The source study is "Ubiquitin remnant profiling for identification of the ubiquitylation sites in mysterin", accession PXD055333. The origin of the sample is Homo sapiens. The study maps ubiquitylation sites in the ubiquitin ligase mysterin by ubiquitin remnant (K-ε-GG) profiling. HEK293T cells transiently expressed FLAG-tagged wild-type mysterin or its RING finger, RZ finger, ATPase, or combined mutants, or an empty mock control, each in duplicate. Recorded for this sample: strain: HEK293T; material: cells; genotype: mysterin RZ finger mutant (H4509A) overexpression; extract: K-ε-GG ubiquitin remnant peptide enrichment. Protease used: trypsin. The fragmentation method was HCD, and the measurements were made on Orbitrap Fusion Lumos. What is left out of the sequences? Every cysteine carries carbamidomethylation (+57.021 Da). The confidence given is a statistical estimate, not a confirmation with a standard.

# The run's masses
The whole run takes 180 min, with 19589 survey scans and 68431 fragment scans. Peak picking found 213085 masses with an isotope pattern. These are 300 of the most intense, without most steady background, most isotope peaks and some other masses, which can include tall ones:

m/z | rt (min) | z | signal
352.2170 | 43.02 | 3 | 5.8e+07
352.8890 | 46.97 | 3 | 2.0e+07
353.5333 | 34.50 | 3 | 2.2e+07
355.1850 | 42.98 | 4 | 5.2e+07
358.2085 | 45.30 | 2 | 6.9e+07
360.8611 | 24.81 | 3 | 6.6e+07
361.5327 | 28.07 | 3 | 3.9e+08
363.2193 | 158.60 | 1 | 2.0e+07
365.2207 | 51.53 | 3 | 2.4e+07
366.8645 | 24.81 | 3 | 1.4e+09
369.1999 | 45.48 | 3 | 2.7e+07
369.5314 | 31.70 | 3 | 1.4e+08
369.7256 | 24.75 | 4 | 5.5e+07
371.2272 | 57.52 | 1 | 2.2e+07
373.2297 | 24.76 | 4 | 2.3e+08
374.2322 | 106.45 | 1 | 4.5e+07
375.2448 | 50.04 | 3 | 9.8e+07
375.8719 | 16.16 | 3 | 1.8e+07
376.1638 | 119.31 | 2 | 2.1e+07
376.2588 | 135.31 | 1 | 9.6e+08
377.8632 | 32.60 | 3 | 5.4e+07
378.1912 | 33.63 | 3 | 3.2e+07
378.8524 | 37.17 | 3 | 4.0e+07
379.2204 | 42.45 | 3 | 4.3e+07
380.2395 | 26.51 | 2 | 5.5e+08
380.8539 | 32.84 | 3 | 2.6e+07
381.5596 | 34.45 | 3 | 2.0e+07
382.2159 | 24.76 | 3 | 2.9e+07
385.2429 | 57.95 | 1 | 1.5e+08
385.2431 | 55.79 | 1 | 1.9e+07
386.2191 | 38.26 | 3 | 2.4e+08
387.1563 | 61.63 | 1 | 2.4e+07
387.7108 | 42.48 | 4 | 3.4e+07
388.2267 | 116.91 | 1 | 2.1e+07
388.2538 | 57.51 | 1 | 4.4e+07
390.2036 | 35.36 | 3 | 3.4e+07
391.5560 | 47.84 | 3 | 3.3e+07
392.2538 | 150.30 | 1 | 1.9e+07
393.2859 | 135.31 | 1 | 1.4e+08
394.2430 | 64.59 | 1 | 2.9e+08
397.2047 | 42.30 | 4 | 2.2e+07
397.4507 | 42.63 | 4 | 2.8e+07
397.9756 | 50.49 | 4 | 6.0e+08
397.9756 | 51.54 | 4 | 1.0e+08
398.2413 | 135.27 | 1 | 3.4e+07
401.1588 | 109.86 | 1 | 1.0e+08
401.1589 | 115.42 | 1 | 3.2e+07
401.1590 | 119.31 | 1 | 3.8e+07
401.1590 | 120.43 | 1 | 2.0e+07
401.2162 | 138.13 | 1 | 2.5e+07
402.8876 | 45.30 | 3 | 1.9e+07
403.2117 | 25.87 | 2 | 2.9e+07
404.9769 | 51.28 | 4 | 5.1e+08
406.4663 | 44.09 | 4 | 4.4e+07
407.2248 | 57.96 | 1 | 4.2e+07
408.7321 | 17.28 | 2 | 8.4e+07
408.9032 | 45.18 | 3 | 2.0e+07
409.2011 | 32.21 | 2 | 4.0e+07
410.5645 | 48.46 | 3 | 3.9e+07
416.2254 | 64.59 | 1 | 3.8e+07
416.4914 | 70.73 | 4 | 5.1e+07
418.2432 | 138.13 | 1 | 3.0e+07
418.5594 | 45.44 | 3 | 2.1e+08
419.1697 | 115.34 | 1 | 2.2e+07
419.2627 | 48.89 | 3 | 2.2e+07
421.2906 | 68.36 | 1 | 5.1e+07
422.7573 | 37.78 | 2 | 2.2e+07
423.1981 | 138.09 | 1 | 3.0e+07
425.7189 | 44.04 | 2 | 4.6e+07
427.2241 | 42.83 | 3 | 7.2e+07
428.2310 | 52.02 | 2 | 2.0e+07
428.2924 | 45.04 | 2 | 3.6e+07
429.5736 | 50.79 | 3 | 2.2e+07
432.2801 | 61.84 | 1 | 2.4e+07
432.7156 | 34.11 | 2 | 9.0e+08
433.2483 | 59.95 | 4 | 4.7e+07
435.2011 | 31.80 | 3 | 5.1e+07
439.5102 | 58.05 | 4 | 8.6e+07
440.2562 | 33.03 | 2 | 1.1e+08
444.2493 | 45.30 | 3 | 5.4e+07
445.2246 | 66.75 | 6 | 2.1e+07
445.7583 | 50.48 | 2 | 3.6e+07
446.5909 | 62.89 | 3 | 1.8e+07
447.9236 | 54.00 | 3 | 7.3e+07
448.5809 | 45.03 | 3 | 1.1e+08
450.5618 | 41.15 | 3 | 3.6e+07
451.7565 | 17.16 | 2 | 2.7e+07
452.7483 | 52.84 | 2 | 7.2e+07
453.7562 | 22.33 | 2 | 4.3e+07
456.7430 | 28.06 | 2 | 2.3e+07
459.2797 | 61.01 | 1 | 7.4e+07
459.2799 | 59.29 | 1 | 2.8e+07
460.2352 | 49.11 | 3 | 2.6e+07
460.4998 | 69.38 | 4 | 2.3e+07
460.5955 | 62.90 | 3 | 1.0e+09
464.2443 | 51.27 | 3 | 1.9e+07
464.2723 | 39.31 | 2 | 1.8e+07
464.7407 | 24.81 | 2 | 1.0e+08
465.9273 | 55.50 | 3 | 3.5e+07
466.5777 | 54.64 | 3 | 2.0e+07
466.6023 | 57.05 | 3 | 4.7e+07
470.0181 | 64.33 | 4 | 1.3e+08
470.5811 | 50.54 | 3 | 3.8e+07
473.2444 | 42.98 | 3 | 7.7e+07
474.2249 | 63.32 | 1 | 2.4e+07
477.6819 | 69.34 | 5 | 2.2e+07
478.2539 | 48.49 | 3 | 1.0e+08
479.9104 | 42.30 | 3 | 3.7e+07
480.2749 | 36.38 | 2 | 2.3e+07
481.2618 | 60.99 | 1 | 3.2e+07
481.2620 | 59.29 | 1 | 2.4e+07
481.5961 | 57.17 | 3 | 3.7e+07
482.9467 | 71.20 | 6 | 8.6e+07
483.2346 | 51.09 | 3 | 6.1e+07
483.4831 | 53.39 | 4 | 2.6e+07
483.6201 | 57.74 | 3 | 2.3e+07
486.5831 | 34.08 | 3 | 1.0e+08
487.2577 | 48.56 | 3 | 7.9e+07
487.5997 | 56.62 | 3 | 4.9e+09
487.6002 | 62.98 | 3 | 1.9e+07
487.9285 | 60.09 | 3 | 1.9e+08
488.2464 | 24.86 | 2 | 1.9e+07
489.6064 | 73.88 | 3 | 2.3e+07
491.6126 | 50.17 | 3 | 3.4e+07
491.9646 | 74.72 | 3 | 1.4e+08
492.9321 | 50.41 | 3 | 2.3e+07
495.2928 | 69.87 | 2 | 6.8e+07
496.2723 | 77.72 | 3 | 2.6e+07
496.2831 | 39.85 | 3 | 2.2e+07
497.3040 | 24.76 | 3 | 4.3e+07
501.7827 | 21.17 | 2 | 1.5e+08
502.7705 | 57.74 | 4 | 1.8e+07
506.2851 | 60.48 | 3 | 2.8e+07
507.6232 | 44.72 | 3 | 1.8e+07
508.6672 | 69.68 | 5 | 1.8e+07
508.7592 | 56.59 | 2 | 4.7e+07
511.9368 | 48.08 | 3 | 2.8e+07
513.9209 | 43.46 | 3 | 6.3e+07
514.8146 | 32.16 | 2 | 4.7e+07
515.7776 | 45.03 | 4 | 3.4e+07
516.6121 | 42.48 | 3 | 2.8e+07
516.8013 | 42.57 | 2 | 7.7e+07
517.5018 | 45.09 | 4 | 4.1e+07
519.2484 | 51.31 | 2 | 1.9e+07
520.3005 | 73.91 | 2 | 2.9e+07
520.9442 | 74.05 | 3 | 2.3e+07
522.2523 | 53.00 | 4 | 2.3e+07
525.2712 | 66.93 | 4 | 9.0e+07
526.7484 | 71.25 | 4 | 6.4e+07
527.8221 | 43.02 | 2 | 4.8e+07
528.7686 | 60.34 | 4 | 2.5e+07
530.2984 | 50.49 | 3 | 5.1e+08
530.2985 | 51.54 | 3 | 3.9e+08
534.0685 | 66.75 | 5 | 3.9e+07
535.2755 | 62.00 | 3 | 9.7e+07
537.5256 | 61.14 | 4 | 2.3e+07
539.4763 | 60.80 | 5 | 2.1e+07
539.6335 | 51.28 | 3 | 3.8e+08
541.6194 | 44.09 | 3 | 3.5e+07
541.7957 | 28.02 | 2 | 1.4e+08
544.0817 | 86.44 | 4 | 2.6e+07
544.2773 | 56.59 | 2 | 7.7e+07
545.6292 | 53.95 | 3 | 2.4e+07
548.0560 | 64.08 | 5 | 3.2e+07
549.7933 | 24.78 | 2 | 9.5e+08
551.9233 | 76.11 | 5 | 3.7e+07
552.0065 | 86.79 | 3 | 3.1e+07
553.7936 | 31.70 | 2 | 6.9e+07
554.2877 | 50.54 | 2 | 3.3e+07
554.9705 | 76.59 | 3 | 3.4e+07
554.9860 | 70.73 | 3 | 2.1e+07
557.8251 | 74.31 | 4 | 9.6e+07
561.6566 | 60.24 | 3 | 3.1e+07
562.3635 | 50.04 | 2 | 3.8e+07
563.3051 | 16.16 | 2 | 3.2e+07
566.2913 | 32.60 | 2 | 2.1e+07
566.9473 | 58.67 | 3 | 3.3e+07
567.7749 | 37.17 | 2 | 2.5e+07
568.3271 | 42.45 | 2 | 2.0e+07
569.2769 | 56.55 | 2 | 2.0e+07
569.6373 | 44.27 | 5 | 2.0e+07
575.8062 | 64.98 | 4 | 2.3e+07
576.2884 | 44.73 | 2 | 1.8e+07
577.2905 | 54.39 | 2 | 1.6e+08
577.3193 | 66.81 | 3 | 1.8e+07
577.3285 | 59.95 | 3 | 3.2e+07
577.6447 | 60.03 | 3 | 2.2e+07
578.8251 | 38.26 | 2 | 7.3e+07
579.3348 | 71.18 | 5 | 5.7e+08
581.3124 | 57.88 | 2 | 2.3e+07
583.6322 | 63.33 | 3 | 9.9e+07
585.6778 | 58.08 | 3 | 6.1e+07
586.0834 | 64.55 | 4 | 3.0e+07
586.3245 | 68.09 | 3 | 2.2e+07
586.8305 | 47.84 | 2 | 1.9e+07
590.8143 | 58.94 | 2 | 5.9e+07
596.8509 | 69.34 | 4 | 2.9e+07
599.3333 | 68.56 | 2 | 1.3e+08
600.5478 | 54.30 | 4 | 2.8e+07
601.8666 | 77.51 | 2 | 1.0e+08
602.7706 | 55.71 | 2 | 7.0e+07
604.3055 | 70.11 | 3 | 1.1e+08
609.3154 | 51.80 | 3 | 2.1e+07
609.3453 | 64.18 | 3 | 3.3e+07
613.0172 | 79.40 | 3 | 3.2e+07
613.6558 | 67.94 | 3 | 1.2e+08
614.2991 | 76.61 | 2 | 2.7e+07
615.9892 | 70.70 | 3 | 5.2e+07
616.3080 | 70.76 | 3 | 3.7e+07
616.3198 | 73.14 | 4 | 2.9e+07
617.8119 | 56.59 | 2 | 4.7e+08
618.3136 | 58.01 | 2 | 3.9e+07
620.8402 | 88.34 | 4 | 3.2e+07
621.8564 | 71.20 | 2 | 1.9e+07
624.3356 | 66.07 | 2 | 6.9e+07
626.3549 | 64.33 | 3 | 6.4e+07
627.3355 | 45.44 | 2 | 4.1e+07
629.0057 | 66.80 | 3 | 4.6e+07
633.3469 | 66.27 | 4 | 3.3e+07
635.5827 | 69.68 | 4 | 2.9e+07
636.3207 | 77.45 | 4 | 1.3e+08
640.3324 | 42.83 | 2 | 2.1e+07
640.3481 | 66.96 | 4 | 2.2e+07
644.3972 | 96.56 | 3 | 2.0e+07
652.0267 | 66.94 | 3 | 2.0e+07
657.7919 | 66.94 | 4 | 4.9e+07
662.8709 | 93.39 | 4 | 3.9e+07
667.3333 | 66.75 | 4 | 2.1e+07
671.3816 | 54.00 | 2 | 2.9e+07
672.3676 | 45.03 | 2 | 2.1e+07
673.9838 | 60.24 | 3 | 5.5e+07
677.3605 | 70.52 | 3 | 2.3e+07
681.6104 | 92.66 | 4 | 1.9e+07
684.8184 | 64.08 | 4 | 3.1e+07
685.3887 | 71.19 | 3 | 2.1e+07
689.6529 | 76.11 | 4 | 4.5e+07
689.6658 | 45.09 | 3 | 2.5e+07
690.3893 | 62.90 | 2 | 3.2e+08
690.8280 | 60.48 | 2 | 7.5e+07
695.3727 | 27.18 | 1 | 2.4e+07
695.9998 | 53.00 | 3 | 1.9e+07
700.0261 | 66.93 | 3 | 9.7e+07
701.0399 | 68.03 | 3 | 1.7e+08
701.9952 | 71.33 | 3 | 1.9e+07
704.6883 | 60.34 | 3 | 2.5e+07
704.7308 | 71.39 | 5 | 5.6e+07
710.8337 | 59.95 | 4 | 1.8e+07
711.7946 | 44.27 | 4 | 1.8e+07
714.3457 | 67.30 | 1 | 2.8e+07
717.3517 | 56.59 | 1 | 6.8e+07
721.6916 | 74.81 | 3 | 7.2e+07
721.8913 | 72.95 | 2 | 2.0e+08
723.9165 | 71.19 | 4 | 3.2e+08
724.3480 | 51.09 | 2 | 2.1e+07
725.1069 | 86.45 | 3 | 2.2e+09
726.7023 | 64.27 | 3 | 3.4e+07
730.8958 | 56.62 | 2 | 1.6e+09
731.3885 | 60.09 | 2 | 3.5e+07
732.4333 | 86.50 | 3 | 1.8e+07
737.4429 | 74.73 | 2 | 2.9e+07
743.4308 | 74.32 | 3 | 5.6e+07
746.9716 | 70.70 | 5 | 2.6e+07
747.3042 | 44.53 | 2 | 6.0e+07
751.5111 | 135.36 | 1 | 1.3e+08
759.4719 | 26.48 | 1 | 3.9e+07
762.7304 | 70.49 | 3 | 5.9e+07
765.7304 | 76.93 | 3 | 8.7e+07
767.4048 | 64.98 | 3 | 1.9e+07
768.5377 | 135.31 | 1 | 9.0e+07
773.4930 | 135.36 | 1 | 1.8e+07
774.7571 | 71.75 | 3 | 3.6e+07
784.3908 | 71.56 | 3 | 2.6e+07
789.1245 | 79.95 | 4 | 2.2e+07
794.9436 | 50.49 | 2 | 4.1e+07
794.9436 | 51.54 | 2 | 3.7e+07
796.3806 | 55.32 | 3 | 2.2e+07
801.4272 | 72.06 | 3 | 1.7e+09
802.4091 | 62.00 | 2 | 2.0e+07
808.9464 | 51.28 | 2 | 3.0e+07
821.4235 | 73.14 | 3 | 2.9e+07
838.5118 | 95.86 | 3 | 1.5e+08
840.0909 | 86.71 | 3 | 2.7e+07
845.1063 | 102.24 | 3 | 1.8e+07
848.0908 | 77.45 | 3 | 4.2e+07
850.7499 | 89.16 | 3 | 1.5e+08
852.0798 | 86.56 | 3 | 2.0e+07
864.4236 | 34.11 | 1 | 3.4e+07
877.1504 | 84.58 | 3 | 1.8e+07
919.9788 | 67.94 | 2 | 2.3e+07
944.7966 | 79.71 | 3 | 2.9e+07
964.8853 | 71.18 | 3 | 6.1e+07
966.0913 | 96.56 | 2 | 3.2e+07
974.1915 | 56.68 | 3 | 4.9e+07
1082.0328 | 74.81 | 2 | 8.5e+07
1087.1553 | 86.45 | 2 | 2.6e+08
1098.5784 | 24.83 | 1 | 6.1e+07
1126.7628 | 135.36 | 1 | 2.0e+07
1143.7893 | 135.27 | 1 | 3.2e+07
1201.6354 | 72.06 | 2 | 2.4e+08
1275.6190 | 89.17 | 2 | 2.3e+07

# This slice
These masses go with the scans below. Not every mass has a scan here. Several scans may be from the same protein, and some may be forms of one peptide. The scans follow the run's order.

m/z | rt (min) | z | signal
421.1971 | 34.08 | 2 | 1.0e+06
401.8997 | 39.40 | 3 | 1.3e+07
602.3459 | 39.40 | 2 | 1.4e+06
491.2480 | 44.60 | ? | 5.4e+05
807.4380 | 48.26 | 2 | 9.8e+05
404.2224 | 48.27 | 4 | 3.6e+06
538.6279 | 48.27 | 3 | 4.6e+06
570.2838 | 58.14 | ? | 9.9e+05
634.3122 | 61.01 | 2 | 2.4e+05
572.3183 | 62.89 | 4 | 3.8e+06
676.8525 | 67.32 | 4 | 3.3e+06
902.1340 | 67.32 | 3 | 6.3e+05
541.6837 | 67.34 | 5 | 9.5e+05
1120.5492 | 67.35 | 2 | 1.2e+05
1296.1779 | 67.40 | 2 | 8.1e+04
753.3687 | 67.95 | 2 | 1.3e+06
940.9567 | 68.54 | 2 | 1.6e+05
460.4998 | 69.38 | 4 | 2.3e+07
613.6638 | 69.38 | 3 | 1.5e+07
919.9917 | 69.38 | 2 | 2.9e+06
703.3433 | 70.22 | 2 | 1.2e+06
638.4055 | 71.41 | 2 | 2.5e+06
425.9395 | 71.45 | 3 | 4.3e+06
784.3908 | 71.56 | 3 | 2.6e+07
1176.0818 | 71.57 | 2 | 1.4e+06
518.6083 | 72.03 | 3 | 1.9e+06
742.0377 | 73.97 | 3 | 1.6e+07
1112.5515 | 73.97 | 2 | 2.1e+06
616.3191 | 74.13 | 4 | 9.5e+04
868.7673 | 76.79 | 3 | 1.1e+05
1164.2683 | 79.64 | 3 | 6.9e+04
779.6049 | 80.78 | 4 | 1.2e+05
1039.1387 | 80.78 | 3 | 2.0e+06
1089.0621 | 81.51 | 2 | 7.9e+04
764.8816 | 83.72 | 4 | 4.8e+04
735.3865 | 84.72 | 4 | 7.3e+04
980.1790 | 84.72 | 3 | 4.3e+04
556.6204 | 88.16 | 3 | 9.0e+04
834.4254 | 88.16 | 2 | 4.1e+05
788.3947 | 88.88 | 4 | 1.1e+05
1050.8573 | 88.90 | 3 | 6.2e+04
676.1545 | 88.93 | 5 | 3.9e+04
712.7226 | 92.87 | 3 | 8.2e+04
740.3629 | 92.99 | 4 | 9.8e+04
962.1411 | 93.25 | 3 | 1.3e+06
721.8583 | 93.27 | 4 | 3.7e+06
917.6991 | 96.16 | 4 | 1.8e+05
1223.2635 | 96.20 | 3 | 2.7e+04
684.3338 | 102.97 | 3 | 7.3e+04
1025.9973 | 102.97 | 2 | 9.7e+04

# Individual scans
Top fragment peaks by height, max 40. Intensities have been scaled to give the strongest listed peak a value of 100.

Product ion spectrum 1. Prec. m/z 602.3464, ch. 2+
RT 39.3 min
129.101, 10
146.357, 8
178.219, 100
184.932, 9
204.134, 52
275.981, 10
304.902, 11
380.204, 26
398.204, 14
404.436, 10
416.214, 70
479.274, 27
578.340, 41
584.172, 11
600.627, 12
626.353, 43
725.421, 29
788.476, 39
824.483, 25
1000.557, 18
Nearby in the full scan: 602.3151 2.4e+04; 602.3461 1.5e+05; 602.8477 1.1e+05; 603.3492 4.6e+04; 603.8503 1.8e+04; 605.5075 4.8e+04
Proposed sequence: K(+114.04)HVVPLPDGK (99%)
Fragment annotation:
129.101  y1-H2O
204.134  y2
380.204  b2
398.204  y4-H2O
416.214  y4
479.274  b3
578.340  b4
626.353  y6
725.421  y7
788.476  b6
824.483  y8
1000.557  b8

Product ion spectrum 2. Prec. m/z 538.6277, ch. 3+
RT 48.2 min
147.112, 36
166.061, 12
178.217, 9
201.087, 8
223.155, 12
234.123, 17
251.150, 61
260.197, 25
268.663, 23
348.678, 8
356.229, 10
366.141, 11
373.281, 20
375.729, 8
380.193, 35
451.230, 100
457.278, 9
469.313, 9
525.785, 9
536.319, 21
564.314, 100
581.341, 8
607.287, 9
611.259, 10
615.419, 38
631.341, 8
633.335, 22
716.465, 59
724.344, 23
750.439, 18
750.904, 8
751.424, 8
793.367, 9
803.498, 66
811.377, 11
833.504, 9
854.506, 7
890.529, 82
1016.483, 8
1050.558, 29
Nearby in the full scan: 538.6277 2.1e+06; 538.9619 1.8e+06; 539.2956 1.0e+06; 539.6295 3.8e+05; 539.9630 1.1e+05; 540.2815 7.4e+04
Proposed sequence: LHEAICSSTK(+114.04)LLK (99%)
Fragment annotation:
147.112  y1
201.087  internal EA
223.155  a2
251.150  b2
260.197  y2
356.229  internal K(+114.04)L
373.281  y3
380.193  b3
451.230  b4
457.278  internal TK(+114.04)L
469.313  internal K(+114.04)LL
525.785  y8²⁺
536.319  a5
564.314  b5
615.419  y4
716.465  y5
724.344  b6
793.367  b7-H2O
803.498  y6
811.377  b7
890.529  y7
1050.558  y8

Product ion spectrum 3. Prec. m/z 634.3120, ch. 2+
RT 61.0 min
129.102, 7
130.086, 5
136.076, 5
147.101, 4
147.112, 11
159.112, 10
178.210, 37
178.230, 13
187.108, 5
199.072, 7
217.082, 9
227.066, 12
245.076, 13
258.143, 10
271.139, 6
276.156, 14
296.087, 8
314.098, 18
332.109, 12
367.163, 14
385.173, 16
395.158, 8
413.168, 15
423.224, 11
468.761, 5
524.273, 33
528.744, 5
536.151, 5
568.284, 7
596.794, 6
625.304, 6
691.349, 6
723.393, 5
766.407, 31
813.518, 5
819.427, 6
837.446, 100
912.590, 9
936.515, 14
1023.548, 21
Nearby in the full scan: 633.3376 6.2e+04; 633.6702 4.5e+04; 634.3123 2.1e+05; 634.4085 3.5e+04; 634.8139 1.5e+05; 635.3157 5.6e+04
Proposed sequence: EDSVAK(+114.04)TFEK (99%)
Fragment annotation:
129.102  y1-H2O
130.086  y1-NH3
147.112  y1
159.112  internal SV-CO
187.108  internal SV
217.082  a2
227.066  b2-H2O
245.076  b2
258.143  y2-H2O
276.156  y2
314.098  b3-H2O
332.109  b3
413.168  b4-H2O
423.224  y3
468.761  y7²⁺
524.273  y4
625.304  precursor-H2O²⁺
766.407  y5
837.446  y6
936.515  y7
1023.548  y8

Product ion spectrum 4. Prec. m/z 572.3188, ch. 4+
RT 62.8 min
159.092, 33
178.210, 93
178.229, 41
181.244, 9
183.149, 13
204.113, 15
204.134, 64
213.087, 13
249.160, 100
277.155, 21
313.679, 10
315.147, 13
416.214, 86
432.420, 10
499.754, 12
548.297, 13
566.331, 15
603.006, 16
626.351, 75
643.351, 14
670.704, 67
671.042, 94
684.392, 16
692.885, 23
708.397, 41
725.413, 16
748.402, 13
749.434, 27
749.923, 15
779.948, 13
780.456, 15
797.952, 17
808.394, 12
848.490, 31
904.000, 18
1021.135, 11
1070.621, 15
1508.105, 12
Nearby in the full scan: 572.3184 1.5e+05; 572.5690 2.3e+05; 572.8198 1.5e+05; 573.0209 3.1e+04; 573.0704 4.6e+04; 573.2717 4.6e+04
Compared with scan 1, this peptide measures about 1082.57 Da heavier. The peaks in common include that scan's y2, y4, y6 and y7.
Proposed sequence: YLWQHLK(+114.04)K(+114.04)HVVPLPDGK (85%)
Fragment annotation:
159.092  W immonium
204.134  y2
213.087  internal PD
249.160  a2
277.155  b2
313.679  y6²⁺
315.147  internal WQ
416.214  y4
626.351  y6
670.704  y15³⁺
671.042  y15³⁺ M+1
708.397  y16³⁺
725.413  y7
779.948  y12²⁺
780.456  y12²⁺ M+1
848.490  y13²⁺
904.000  y14-NH3²⁺

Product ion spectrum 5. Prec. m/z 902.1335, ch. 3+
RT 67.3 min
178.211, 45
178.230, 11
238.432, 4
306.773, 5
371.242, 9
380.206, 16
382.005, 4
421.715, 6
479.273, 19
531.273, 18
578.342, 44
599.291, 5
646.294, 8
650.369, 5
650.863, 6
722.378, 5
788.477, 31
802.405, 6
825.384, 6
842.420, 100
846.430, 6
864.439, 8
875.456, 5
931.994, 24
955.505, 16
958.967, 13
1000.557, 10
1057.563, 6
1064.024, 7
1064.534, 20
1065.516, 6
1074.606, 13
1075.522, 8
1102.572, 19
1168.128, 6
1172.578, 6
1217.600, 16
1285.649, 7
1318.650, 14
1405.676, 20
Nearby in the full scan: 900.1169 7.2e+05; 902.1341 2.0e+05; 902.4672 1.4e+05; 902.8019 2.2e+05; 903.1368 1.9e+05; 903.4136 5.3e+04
Against scan 1, this peptide measures about 1500.70 Da heavier. Shared peaks include scan 1's b2, b3, b4, b6 and b8.
Proposed sequence: K(+114.04)HVVPLPDGK(+114.04)STDFLPVDCPVR (90%)
Fragment annotation:
371.242  y3
380.206  b2
421.715  y7²⁺
479.273  b3
531.273  y4
578.342  b4
646.294  y5
650.369  b10²⁺
788.477  b6
825.384  y7-NH3
842.420  y7
875.456  b14²⁺
931.994  b15²⁺
955.505  y8
958.967  y16²⁺
1000.557  b8
1064.024  y18²⁺
1102.572  y9
1217.600  y10
1318.650  y11
1405.676  y12

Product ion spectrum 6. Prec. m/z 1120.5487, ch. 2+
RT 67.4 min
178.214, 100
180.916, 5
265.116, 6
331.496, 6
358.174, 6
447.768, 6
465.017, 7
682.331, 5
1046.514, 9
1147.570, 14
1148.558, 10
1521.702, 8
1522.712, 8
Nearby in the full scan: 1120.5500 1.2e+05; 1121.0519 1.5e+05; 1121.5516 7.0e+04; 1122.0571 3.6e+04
Proposed sequence: EVFTK(+114.04)NM(+15.99)LTSSGASFTYVK (60%)
Fragment annotation:
358.174  b3-H2O
1046.514  y10
1147.570  y11
1521.702  y14
1522.712  y14 M+1

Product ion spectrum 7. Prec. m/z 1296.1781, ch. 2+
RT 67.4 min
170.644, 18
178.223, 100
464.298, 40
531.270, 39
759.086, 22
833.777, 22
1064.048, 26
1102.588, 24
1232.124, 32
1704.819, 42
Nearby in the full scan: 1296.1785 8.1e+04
Proposed sequence: KHVVPLPDGK(+114.04)STDFLPVDCPVR at M+1 (60%)
Fragment annotation:
464.298  b4
531.270  y4
1064.048  y18²⁺
1102.588  y9
1704.819  y14

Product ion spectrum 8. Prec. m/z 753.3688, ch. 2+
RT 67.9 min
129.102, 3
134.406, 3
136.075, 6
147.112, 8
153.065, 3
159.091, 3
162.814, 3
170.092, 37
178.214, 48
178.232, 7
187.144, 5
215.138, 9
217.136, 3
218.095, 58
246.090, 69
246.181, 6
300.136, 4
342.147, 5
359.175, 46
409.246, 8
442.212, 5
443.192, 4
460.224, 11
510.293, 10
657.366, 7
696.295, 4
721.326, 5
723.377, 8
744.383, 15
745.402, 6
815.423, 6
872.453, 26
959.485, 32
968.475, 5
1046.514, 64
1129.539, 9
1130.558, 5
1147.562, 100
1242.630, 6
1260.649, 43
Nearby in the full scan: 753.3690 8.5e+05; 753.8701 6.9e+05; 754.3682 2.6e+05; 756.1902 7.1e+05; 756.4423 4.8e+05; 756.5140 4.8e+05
Proposed sequence: NMLTSSGASFTYVK (99%)
Fragment annotation:
129.102  y1-H2O
136.075  Y immonium
147.112  y1
187.144  internal LT-CO
215.138  internal LT
218.095  a2
246.090  b2
246.181  y2
342.147  b3-NH3
359.175  b3
409.246  y3
442.212  b4-H2O
443.192  b4-NH3
460.224  b4
510.293  y4
657.366  y5
744.383  y6
815.423  y7
872.453  y8
959.485  y9
1046.514  y10
1129.539  y11-H2O
1147.562  y11
1242.630  y12-H2O
1260.649  y12

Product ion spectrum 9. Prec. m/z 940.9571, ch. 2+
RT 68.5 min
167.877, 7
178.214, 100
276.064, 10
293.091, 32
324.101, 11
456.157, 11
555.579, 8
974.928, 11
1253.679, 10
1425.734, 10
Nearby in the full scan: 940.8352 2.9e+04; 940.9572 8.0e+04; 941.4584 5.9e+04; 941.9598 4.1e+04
Proposed sequence: LTK(+114.04)EEPLSQITAYCN (60%)
Fragment annotation:
276.064  y2-NH3
293.091  y2
456.157  y3
1253.679  b10
1425.734  b12

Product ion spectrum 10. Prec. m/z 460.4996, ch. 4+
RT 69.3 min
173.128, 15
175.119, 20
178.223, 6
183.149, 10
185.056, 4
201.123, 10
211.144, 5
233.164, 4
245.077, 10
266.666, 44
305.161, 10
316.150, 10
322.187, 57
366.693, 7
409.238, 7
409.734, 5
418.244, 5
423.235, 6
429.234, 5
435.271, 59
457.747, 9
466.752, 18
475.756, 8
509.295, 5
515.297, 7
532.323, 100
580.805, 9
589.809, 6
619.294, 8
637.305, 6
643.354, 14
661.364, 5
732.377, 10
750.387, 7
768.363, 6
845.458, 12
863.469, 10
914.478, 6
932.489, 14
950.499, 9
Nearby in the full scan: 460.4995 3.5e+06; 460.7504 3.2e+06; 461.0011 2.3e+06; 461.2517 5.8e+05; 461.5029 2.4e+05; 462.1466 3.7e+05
Proposed sequence: EK(+114.04)QHLLSIDEPLFR (99%)
Fragment annotation:
173.128  internal LS-CO
175.119  y1
183.149  internal PL-CO
201.123  internal LS
211.144  internal PL
245.077  internal DE
266.666  y4²⁺
305.161  y2-NH3
316.150  internal SID
322.187  y2
366.693  b5-H2O²⁺
418.244  y3-NH3
423.235  b6-H2O²⁺
429.234  internal LSID
435.271  y3
466.752  b7-H2O²⁺
475.756  b7²⁺
515.297  y4-NH3
532.323  y4
580.805  b9-H2O²⁺
589.809  b9²⁺
619.294  b4-H2O
637.305  b4
643.354  y5-H2O
661.364  y5
732.377  b5-H2O
750.387  b5
845.458  b6-H2O
863.469  b6
932.489  b7-H2O
950.499  b7

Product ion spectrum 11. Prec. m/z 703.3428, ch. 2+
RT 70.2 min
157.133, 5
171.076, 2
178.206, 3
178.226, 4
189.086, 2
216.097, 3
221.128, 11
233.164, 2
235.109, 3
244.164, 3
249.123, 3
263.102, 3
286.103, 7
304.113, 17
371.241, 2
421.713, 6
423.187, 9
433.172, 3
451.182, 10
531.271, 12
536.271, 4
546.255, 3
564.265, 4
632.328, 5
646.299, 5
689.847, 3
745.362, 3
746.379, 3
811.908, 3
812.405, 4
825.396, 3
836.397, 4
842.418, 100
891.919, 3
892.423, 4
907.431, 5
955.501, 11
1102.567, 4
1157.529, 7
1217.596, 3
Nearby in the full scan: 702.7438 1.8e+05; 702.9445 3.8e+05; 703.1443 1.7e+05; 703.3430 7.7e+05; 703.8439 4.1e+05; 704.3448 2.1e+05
Relative to scan 5, the neutral mass is about 1298.71 Da lighter. Recurring here: scan 5's y3, y4, y5, y7, y7²⁺, y8, y9 and y10.
Proposed sequence: STDFLPVDCPVR (99%)
Fragment annotation:
171.076  b2-H2O
189.086  b2
235.109  internal DF-CO
263.102  internal DF
286.103  b3-H2O
304.113  b3
371.241  y3
421.713  y7²⁺
423.187  a4
433.172  b4-H2O
451.182  b4
531.271  y4
536.271  a5
546.255  b5-H2O
564.265  b5
646.299  y5
745.362  y6
825.396  y7-NH3
842.418  y7
955.501  y8
1102.567  y9
1217.596  y10

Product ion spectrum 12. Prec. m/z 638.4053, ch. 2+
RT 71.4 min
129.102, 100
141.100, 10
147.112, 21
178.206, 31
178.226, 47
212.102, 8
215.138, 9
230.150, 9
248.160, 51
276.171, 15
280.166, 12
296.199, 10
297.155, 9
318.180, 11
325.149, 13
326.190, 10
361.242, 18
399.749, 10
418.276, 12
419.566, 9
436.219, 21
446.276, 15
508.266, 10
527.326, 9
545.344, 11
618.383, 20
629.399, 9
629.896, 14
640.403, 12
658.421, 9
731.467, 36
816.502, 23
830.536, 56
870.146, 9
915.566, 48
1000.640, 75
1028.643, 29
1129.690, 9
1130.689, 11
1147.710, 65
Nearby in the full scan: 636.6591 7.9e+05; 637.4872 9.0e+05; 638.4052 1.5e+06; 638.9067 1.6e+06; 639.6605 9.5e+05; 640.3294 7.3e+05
Proposed sequence: KFGIVLSAVITK (99%)
Fragment annotation:
129.102  y1-H2O
147.112  y1
215.138  internal IT
230.150  y2-H2O
248.160  y2
276.171  b2
318.180  internal FGI
361.242  y3
399.749  b8-H2O²⁺
446.276  b4
527.326  b5-H2O
545.344  b5
618.383  y6
629.399  precursor-H2O²⁺
629.896  precursor-NH3²⁺
658.421  b6
731.467  y7
816.502  b8
830.536  y8
915.566  b9
1000.640  y10
1028.643  b10
1129.690  b11
1130.689  y11-NH3
1147.710  y11

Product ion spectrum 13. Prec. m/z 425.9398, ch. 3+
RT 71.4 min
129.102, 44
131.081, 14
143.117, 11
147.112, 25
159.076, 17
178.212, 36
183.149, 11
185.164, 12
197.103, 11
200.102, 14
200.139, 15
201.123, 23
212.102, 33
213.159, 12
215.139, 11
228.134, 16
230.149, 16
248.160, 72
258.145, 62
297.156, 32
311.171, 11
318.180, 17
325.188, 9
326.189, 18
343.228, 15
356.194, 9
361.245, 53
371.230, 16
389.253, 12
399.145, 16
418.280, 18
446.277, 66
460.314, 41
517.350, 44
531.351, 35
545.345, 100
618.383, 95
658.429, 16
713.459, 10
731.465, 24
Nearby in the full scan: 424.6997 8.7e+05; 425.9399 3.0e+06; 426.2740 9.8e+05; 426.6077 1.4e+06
Same neutral mass as scan 12, at another charge and at about the same time. Recurring here: that scan's b4, b5, b6, y1, y2, y3, y6 and y7.
Proposed sequence: KFGIVLSAVITK (99%)
Fragment annotation:
129.102  y1-H2O
131.081  internal SA-CO
147.112  y1
159.076  internal SA
185.164  internal IV-CO
201.123  internal LS
213.159  internal IV
215.139  internal IT
230.149  y2-H2O
248.160  y2
258.145  internal SAV
318.180  internal FGI
361.245  y3
371.230  internal VLSA
418.280  a4
446.277  b4
460.314  y4
517.350  a5
531.351  y5
545.345  b5
618.383  y6
658.429  b6
713.459  y7-H2O
731.465  y7

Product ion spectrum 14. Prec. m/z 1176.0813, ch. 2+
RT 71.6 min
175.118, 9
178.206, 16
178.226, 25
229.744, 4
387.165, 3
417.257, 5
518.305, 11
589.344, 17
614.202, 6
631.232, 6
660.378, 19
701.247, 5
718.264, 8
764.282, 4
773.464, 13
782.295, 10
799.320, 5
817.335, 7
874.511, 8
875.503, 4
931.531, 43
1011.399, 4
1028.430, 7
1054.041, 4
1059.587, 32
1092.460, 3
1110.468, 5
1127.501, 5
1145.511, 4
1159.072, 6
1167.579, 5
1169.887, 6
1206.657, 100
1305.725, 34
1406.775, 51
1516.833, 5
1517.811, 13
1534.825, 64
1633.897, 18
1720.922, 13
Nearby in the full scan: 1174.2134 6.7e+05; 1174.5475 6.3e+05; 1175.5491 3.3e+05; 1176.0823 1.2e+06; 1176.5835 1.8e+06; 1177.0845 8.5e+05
Proposed sequence: DETGNNSVQTVFQGTLAATK(+114.04)R (99%)
Fragment annotation:
175.118  y1
387.165  internal TGNN
417.257  y2
518.305  y3
589.344  y4
614.202  b6-NH3
631.232  b6
660.378  y5
718.264  b7
773.464  y6
799.320  b8-H2O
817.335  b8
874.511  y7
931.531  y8
1028.430  b10-H2O
1054.041  y19²⁺
1059.587  y9
1127.501  b11-H2O
1145.511  b11
1167.579  precursor-NH3²⁺
1206.657  y10
1305.725  y11
1406.775  y12
1516.833  y13-H2O
1517.811  y13-NH3
1534.825  y13
1633.897  y14
1720.922  y15

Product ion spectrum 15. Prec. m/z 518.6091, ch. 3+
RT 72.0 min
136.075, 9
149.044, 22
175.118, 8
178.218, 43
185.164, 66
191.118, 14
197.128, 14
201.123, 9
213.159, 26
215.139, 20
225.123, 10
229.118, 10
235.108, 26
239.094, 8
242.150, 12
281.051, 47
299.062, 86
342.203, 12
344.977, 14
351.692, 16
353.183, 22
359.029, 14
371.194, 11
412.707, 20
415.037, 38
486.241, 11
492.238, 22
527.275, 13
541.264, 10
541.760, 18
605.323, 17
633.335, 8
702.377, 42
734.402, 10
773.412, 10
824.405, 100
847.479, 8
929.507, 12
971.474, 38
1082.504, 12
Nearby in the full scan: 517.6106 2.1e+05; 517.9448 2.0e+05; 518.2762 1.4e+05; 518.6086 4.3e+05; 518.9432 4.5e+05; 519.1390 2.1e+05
Proposed sequence: LVEIQFPAEHGWK (90%)
Fragment annotation:
185.164  a2
213.159  b2
342.203  b3
353.183  internal EIQ-H2O
371.194  internal EIQ
412.707  y7²⁺
486.241  y8²⁺
527.275  y4
541.264  y9-H2O²⁺
541.760  y9-NH3²⁺
824.405  y7
971.474  y8
1082.504  y9-NH3

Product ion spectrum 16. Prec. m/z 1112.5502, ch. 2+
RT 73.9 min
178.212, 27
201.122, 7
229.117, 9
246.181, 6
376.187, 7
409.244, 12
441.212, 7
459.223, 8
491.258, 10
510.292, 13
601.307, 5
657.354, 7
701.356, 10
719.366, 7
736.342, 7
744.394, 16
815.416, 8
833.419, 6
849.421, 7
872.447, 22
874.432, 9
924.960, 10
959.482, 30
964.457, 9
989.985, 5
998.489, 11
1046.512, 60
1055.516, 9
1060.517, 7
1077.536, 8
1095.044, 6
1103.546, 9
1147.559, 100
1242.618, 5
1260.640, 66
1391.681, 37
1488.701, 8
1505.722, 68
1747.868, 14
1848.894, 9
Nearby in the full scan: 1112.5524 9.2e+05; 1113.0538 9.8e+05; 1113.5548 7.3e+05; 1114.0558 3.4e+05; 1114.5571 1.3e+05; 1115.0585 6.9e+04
Against scan 8, this peptide measures about 718.36 Da heavier. The peaks in common include that scan's y5, y6, y7, y8, y9, y10, y11 and y12. Moved by the same mass: that scan's b2 to 964.457 (b7 here), b3 to 1077.536 (b8 here).
Proposed sequence: EVFTK(+114.04)NMLTSSGASFTYVK (99%)
Fragment annotation:
201.122  a2
229.117  b2
246.181  y2
376.187  b3
409.244  y3
459.223  b4-H2O
491.258  internal FTK(+114.04)
510.292  y4
601.307  internal K(+114.04)NML
657.354  y5
701.356  b5-H2O
719.366  b5
744.394  y6
815.416  y7
833.419  b6
872.447  y8
874.432  y15²⁺
924.960  y16²⁺
959.482  y9
964.457  b7
989.985  y17-NH3²⁺
998.489  y17²⁺
1046.512  y10
1060.517  b8-NH3
1077.536  b8
1103.546  precursor-H2O²⁺
1147.559  y11
1242.618  y12-H2O
1260.640  y12
1391.681  y13
1488.701  y14-NH3
1505.722  y14
1747.868  y15
1848.894  y16

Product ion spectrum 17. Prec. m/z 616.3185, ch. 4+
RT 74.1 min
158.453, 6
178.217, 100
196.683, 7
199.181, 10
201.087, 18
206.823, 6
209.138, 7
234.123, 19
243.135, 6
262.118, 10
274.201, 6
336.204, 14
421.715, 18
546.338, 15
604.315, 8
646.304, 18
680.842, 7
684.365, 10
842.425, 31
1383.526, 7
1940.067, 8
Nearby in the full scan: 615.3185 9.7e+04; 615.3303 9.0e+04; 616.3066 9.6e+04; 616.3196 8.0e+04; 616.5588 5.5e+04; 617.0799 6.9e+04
Compared with scan 5, the neutral mass is about 242.13 Da lighter. Recurring here: scan 5's y5, y7 and y7²⁺. Moved by the same mass: scan 5's b4 to 336.204 (b3 here), b6 to 546.338 (b5 here).
Proposed sequence: HVVPLPDGK(+114.04)STDFLPVDCPVR (90%)
Fragment annotation:
209.138  a2
336.204  b3
421.715  y7²⁺
546.338  b5
646.304  y5
680.842  b12²⁺
842.425  y7

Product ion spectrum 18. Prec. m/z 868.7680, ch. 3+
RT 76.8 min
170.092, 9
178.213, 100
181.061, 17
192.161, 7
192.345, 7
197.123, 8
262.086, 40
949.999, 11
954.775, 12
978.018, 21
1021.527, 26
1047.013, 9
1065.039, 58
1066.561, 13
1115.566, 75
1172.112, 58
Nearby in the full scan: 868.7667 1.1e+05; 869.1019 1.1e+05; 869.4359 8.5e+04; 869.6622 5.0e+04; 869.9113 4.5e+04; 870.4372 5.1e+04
Proposed sequence: NM(+15.99)LTSSGASFTYVK(+114.04)EIEVWRR (90%)
Fragment annotation:
262.086  b2
978.018  y15²⁺
1021.527  y16²⁺
1065.039  y17²⁺
1115.566  y18²⁺
1172.112  y19²⁺

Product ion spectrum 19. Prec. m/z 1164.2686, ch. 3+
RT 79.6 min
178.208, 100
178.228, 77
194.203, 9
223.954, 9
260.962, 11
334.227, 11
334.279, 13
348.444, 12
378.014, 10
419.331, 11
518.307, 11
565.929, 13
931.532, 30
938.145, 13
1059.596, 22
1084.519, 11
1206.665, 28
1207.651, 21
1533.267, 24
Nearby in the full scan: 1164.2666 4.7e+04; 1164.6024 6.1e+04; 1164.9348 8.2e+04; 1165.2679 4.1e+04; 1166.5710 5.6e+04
Relative to scan 14, this peptide measures about 1139.64 Da heavier. Recurring here: that scan's y3, y8, y9 and y10.
Proposed sequence: LLSLVDSAGQRDETGNNSVQTVFQGTLAATK(+114.04)R (60%)
Fragment annotation:
518.307  y3
931.532  y8
1059.596  y9
1084.519  b21-H2O²⁺
1206.665  y10

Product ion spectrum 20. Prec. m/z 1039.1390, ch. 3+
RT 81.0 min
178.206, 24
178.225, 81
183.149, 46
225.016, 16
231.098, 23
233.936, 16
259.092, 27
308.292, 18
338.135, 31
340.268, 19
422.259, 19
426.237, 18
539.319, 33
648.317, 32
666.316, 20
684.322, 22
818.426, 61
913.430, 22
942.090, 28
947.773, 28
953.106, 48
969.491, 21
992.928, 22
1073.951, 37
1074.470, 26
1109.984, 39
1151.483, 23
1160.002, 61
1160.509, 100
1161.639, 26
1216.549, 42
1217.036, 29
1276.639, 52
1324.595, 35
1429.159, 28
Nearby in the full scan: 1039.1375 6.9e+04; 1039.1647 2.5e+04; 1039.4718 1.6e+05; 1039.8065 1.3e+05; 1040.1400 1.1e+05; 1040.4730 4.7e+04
Proposed sequence: EEPLSQITAYCNSCWDTK(+114.04)GLEDSVAK (90%)
Fragment annotation:
231.098  a2
259.092  b2
338.135  b3-H2O
426.237  internal PLSQ
539.319  internal PLSQI
648.317  y6
666.316  b6-H2O
684.322  b6
818.426  y8
953.106  y24³⁺
969.491  b9
1073.951  y17²⁺
1151.483  y19-NH3²⁺
1160.002  y19²⁺
1160.509  y19²⁺ M+1
1216.549  y20²⁺
1276.639  y11
1429.159  y24²⁺

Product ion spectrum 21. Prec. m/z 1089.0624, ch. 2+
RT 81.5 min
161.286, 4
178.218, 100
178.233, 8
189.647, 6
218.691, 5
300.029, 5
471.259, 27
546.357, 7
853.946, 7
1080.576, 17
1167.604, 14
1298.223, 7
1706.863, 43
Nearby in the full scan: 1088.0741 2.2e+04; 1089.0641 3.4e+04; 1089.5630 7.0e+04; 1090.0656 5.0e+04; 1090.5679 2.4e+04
Proposed sequence: DK(+114.04)IPEEALSPSYLTVCLK (60%)
Fragment annotation:
471.259  b3
853.946  y15²⁺
1080.576  y9
1167.604  y10
1706.863  y15

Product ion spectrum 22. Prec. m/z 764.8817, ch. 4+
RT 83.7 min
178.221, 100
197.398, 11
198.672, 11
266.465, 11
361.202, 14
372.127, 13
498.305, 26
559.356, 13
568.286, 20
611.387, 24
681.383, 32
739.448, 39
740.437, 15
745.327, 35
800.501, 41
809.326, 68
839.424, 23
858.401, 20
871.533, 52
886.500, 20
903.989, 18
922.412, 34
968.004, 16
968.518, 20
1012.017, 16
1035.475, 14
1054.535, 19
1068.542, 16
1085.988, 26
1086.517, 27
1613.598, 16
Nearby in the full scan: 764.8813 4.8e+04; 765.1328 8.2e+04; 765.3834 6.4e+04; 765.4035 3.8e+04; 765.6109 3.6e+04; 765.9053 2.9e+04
Proposed sequence: RLVEIQFPAEHGWK(+114.04)ESLLGDM(+15.99)EWR (90%)
Fragment annotation:
361.202  y2
498.305  b4
611.387  b5
739.448  b6
745.327  y6-CH4SO
809.326  y6
886.500  b7
922.412  y7
968.004  b15²⁺
1035.475  y8
1085.988  y17²⁺

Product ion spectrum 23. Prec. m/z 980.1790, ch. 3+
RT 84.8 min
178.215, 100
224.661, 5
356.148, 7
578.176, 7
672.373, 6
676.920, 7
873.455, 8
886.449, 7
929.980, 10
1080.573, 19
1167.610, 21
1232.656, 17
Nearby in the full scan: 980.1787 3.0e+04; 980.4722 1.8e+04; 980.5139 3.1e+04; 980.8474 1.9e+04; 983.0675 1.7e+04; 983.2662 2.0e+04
Proposed sequence: LLDTYRDK(+114.04)IPEEALSPSYLTVCLK (60%)
Fragment annotation:
886.449  b14²⁺
929.980  b15²⁺
1080.573  y9
1167.610  y10
1232.656  b9

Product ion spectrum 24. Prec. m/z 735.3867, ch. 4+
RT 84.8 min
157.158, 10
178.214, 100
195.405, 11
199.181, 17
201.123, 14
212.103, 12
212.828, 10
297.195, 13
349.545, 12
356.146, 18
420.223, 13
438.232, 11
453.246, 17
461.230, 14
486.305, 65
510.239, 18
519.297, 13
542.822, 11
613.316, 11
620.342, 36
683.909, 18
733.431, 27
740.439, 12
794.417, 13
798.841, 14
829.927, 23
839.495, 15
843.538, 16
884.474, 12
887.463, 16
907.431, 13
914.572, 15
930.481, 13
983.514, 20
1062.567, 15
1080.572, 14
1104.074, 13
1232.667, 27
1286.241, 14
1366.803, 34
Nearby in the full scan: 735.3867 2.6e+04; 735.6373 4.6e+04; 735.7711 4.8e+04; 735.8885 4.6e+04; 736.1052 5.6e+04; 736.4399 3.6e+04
Proposed sequence: LLDTYRDK(+114.04)IPEEALSPSYLTVCLK (90%)
Fragment annotation:
199.181  a2
356.146  internal PEE
420.223  y3
519.297  y4
620.342  y5
733.431  y6
794.417  b12²⁺
829.927  b13²⁺
983.514  y8
1062.567  y9-H2O
1080.572  y9
1232.667  b9

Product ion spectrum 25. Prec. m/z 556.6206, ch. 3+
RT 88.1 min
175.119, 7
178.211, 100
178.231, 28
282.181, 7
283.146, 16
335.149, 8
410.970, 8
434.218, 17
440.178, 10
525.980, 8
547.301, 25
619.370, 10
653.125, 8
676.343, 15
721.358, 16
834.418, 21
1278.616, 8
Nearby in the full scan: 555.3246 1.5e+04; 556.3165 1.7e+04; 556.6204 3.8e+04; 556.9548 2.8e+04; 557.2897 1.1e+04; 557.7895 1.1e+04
Proposed sequence: FYELPALSAEIVCR (99%)
Fragment annotation:
175.119  y1
282.181  internal LPA
283.146  a2
335.149  y2
434.218  y3
440.178  b3
547.301  y4
676.343  y5
721.358  b6
834.418  y7

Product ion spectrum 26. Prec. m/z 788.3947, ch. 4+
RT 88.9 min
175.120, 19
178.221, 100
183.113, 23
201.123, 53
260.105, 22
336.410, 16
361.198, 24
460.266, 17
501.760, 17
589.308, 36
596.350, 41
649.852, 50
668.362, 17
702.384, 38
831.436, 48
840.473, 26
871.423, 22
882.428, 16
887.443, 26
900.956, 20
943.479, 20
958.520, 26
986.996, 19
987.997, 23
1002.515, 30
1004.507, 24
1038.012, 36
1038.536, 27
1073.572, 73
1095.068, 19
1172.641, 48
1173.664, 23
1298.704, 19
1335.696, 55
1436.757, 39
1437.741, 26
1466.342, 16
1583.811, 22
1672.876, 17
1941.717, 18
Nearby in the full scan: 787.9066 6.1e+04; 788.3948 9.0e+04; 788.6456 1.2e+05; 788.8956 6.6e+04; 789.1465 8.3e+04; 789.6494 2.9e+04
Against scan 16, this peptide measures about 926.46 Da heavier. Shifted by that mass: that scan's y2 to 1172.641 (y8 here), y3 to 1335.696 (y9 here), y4 to 1436.757 (y10 here), y5 to 1583.811 (y11 here).
Proposed sequence: EVFTK(+114.04)NMLTSSGASFTYVK(+114.04)EIEVWR (85%)
Fragment annotation:
175.120  y1
201.123  a2
361.198  y2
460.266  y3
589.308  y4
668.362  y9²⁺
702.384  y5
831.436  y6
943.479  y15²⁺
986.996  y16²⁺
1073.572  y7
1172.641  y8
1335.696  y9
1436.757  y10
1583.811  y11

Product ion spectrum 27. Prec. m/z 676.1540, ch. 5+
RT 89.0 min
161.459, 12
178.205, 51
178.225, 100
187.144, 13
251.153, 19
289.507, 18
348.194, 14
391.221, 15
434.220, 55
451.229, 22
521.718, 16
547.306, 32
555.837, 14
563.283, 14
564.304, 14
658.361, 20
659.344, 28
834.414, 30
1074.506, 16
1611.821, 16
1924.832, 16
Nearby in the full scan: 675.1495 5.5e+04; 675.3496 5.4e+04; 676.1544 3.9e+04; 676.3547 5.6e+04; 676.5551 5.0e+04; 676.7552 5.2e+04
Proposed sequence: LHEAICSSTK(+114.04)LLK(+114.04)FYELPALSAEIVCR (35%)
Fragment annotation:
251.153  b2
434.220  y3
451.229  b4
547.306  y4
564.304  b5
834.414  y7

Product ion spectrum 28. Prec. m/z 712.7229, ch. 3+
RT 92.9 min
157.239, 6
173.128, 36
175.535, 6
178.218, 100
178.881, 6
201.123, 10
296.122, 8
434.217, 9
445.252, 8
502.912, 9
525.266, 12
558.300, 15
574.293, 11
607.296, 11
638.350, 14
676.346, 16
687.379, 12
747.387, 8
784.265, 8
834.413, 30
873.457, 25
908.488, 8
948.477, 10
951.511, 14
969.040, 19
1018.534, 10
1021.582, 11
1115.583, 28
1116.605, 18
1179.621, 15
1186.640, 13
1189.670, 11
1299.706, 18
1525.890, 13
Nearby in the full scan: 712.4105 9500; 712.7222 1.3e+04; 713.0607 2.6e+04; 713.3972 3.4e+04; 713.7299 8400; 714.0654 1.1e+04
Relative to scan 25, this peptide measures about 468.31 Da heavier. The peaks in common include scan 25's y3, y5 and y7. Moved by the same mass: scan 25's b3 to 908.488 (b6 here), b6 to 1189.670 (b9 here).
Proposed sequence: LLK(+114.04)FYELPALSAEIVCR (99%)
Fragment annotation:
434.217  y3
558.300  y10²⁺
676.346  y5
747.387  y6
834.413  y7
908.488  b6
1018.534  y9
1021.582  b7
1115.583  y10
1189.670  b9

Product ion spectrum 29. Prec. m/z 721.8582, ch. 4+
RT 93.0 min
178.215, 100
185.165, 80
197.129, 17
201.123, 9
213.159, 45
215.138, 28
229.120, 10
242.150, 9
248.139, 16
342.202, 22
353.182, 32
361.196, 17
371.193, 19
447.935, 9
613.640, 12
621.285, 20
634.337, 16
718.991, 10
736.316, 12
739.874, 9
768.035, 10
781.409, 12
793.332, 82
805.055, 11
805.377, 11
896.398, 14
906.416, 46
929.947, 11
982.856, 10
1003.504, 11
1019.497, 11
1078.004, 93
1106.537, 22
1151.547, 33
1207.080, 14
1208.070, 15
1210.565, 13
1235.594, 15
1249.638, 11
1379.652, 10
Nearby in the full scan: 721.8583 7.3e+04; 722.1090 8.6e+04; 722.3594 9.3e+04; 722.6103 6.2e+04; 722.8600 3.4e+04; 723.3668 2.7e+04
Against scan 15, the neutral mass is about 1330.60 Da heavier. Shared peaks include scan 15's b2 and b3. Moved by the same mass, divided by the ion's charge: scan 15's y7²⁺ to 1078.004 (y17²⁺ here), y8²⁺ to 1151.547 (y18²⁺ here).
Proposed sequence: LVEIQFPAEHGWK(+114.04)ESLLGDMEWR (99%)
Fragment annotation:
185.165  a2
201.123  internal SL
213.159  b2
229.120  internal VE
242.150  internal IQ
342.202  b3
353.182  internal EIQ-H2O
361.196  y2
371.193  internal EIQ
621.285  y4
736.316  y5
768.035  y18³⁺
793.332  y6
906.416  y7
1019.497  y8
1078.004  y17²⁺
1106.537  y9
1151.547  y18²⁺
1235.594  y10

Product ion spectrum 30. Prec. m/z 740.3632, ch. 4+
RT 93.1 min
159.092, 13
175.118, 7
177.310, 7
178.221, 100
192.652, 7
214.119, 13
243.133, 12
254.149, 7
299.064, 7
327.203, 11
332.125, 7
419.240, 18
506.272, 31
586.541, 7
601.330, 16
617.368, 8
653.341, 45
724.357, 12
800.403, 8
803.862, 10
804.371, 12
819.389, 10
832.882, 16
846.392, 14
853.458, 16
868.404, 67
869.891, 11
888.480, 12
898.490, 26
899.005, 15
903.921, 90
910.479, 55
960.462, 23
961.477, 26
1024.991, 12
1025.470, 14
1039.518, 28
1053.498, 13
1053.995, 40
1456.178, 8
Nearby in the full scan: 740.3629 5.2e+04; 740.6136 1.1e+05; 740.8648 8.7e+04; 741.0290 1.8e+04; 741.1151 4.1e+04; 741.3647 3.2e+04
Proposed sequence: HK(+114.04)DAWRQPEDTWAALEGLSFSPFR (90%)
Fragment annotation:
159.092  W immonium
175.118  y1
243.133  internal LE
419.240  y3
506.272  y4
653.341  y5
832.882  b12²⁺
853.458  y7
868.404  b13²⁺
903.921  b14²⁺
910.479  y8
960.462  b15²⁺
1024.991  b16²⁺
1039.518  y9
1053.498  b17²⁺

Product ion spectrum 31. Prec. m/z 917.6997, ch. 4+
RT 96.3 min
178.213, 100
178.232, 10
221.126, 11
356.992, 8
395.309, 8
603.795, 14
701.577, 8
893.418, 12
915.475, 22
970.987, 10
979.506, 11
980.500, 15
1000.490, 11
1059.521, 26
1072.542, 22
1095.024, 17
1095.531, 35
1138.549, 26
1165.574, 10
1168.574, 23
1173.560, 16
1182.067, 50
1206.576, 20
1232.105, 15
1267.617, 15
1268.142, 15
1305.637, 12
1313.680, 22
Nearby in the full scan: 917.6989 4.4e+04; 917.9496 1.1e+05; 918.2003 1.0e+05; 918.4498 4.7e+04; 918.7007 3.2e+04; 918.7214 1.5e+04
Proposed sequence: TFEK(+114.04)CIIEAVSSACQSQTSILQGFSYSDLRK (90%)
Fragment annotation:
221.126  a2
603.795  b9²⁺
893.418  b6
915.475  y16²⁺
970.987  y17-NH3²⁺
979.506  y17²⁺
1059.521  y18²⁺
1072.542  y9
1095.024  y19²⁺
1095.531  y19²⁺ M+1
1138.549  y20²⁺
1173.560  y21-NH3²⁺
1182.067  y21²⁺
1206.576  b9
1305.637  b10
1313.680  y11

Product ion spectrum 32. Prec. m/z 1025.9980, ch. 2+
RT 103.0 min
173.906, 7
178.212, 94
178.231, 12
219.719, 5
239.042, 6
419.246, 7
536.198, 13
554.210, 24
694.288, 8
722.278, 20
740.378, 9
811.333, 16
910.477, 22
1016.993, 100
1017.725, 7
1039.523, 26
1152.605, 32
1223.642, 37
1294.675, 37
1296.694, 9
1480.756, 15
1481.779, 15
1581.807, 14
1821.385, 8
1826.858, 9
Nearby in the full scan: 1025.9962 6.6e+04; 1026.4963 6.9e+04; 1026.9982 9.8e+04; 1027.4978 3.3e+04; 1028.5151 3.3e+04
Relative to scan 30, the neutral mass is about 907.44 Da lighter. Recurring here: scan 30's y3, y8 and y9.
Proposed sequence: QPEDTWAALEGLSFSPFR (99%)
Fragment annotation:
419.246  y3
554.210  b5-NH3
740.378  y6
811.333  b7-NH3
910.477  y8
1016.993  precursor-H2O²⁺
1039.523  y9
1152.605  y10
1223.642  y11
1294.675  y12
1480.756  y13
1581.807  y14

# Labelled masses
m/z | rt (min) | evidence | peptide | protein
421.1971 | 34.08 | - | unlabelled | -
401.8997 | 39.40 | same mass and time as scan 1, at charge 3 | K(+114.04)HVVPLPDGK | RNF213
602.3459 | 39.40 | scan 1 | K(+114.04)HVVPLPDGK | RNF213
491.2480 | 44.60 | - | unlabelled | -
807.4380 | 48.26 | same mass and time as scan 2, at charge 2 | LHEAICSSTK(+114.04)LLK | RNF213
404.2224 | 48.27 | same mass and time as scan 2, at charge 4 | LHEAICSSTK(+114.04)LLK | RNF213
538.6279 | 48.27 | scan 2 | LHEAICSSTK(+114.04)LLK | RNF213
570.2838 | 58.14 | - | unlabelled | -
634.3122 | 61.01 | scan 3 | EDSVAK(+114.04)TFEK | RNF213
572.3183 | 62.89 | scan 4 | YLWQHLK(+114.04)K(+114.04)HVVPLPDGK | RNF213
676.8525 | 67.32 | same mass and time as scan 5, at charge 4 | K(+114.04)HVVPLPDGK(+114.04)STDFLPVDCPVR | RNF213
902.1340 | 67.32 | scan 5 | K(+114.04)HVVPLPDGK(+114.04)STDFLPVDCPVR | RNF213
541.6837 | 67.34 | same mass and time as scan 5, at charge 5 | K(+114.04)HVVPLPDGK(+114.04)STDFLPVDCPVR | RNF213
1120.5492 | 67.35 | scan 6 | EVFTK(+114.04)NM(+15.99)LTSSGASFTYVK (uncertain) | RNF213, if the peptide is right
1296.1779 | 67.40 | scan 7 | KHVVPLPDGK(+114.04)STDFLPVDCPVR at M+1 (uncertain) | RNF213, if the peptide is right
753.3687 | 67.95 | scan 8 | NMLTSSGASFTYVK | RNF213
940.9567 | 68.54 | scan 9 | LTK(+114.04)EEPLSQITAYCN (uncertain) | RNF213, if the peptide is right
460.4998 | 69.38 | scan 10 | EK(+114.04)QHLLSIDEPLFR | RNF213
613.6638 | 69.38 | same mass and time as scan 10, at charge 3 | EK(+114.04)QHLLSIDEPLFR | RNF213
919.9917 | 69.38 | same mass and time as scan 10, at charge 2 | EK(+114.04)QHLLSIDEPLFR | RNF213
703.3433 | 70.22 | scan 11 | STDFLPVDCPVR | RNF213
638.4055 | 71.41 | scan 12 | KFGIVLSAVITK | RNF213
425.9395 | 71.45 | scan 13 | KFGIVLSAVITK | RNF213
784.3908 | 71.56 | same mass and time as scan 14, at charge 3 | DETGNNSVQTVFQGTLAATK(+114.04)R | RNF213
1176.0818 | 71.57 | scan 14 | DETGNNSVQTVFQGTLAATK(+114.04)R | RNF213
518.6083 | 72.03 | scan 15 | LVEIQFPAEHGWK | RNF213
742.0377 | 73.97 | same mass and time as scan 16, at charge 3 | EVFTK(+114.04)NMLTSSGASFTYVK | RNF213
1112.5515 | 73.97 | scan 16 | EVFTK(+114.04)NMLTSSGASFTYVK | RNF213
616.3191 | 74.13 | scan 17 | HVVPLPDGK(+114.04)STDFLPVDCPVR | RNF213
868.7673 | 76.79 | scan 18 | NM(+15.99)LTSSGASFTYVK(+114.04)EIEVWRR | RNF213
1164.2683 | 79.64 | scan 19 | LLSLVDSAGQRDETGNNSVQTVFQGTLAATK(+114.04)R (uncertain) | RNF213, if the peptide is right
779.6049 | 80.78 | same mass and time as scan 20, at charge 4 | EEPLSQITAYCNSCWDTK(+114.04)GLEDSVAK | RNF213
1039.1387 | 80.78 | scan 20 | EEPLSQITAYCNSCWDTK(+114.04)GLEDSVAK | RNF213
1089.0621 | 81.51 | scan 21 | DK(+114.04)IPEEALSPSYLTVCLK (uncertain) | RNF213, if the peptide is right
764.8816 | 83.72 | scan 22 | RLVEIQFPAEHGWK(+114.04)ESLLGDM(+15.99)EWR | RNF213
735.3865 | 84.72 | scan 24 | LLDTYRDK(+114.04)IPEEALSPSYLTVCLK | RNF213
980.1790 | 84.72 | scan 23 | LLDTYRDK(+114.04)IPEEALSPSYLTVCLK (uncertain) | RNF213, if the peptide is right
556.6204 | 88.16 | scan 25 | FYELPALSAEIVCR | RNF213
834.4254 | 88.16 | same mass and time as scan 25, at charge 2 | FYELPALSAEIVCR | RNF213
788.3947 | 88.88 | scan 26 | EVFTK(+114.04)NMLTSSGASFTYVK(+114.04)EIEVWR | RNF213
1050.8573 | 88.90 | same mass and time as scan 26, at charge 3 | EVFTK(+114.04)NMLTSSGASFTYVK(+114.04)EIEVWR | RNF213
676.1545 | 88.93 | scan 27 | LHEAICSSTK(+114.04)LLK(+114.04)FYELPALSAEIVCR (only a guess) | RNF213, if the peptide is right
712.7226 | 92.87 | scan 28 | LLK(+114.04)FYELPALSAEIVCR | RNF213
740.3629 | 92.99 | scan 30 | HK(+114.04)DAWRQPEDTWAALEGLSFSPFR | RNF213
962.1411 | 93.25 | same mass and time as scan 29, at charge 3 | LVEIQFPAEHGWK(+114.04)ESLLGDMEWR | RNF213
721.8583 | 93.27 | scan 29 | LVEIQFPAEHGWK(+114.04)ESLLGDMEWR | RNF213
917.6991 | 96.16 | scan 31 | TFEK(+114.04)CIIEAVSSACQSQTSILQGFSYSDLRK | RNF213
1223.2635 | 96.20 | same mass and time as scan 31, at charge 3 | TFEK(+114.04)CIIEAVSSACQSQTSILQGFSYSDLRK | RNF213
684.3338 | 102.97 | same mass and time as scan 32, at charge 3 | QPEDTWAALEGLSFSPFR | RNF213
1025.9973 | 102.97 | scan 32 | QPEDTWAALEGLSFSPFR | RNF213

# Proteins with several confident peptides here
- Scans 1, 2, 3, 4, 5, 8, 10, 11, 12, 13, 14, 15, 16, 17, 18, 20, 22, 24, 25, 26, 28, 29, 30, 31 and 32: 24 peptides of E3 ubiquitin-protein ligase RNF213 (RNF213, Q63HN8). These scans cover residues 589-617, 708-731, 746-759, 827-877, 892-912, 916-964 and 968-1035 of its 5207 residues. Scans 6, 7, 9, 19, 21, 23 and 27 may belong here too.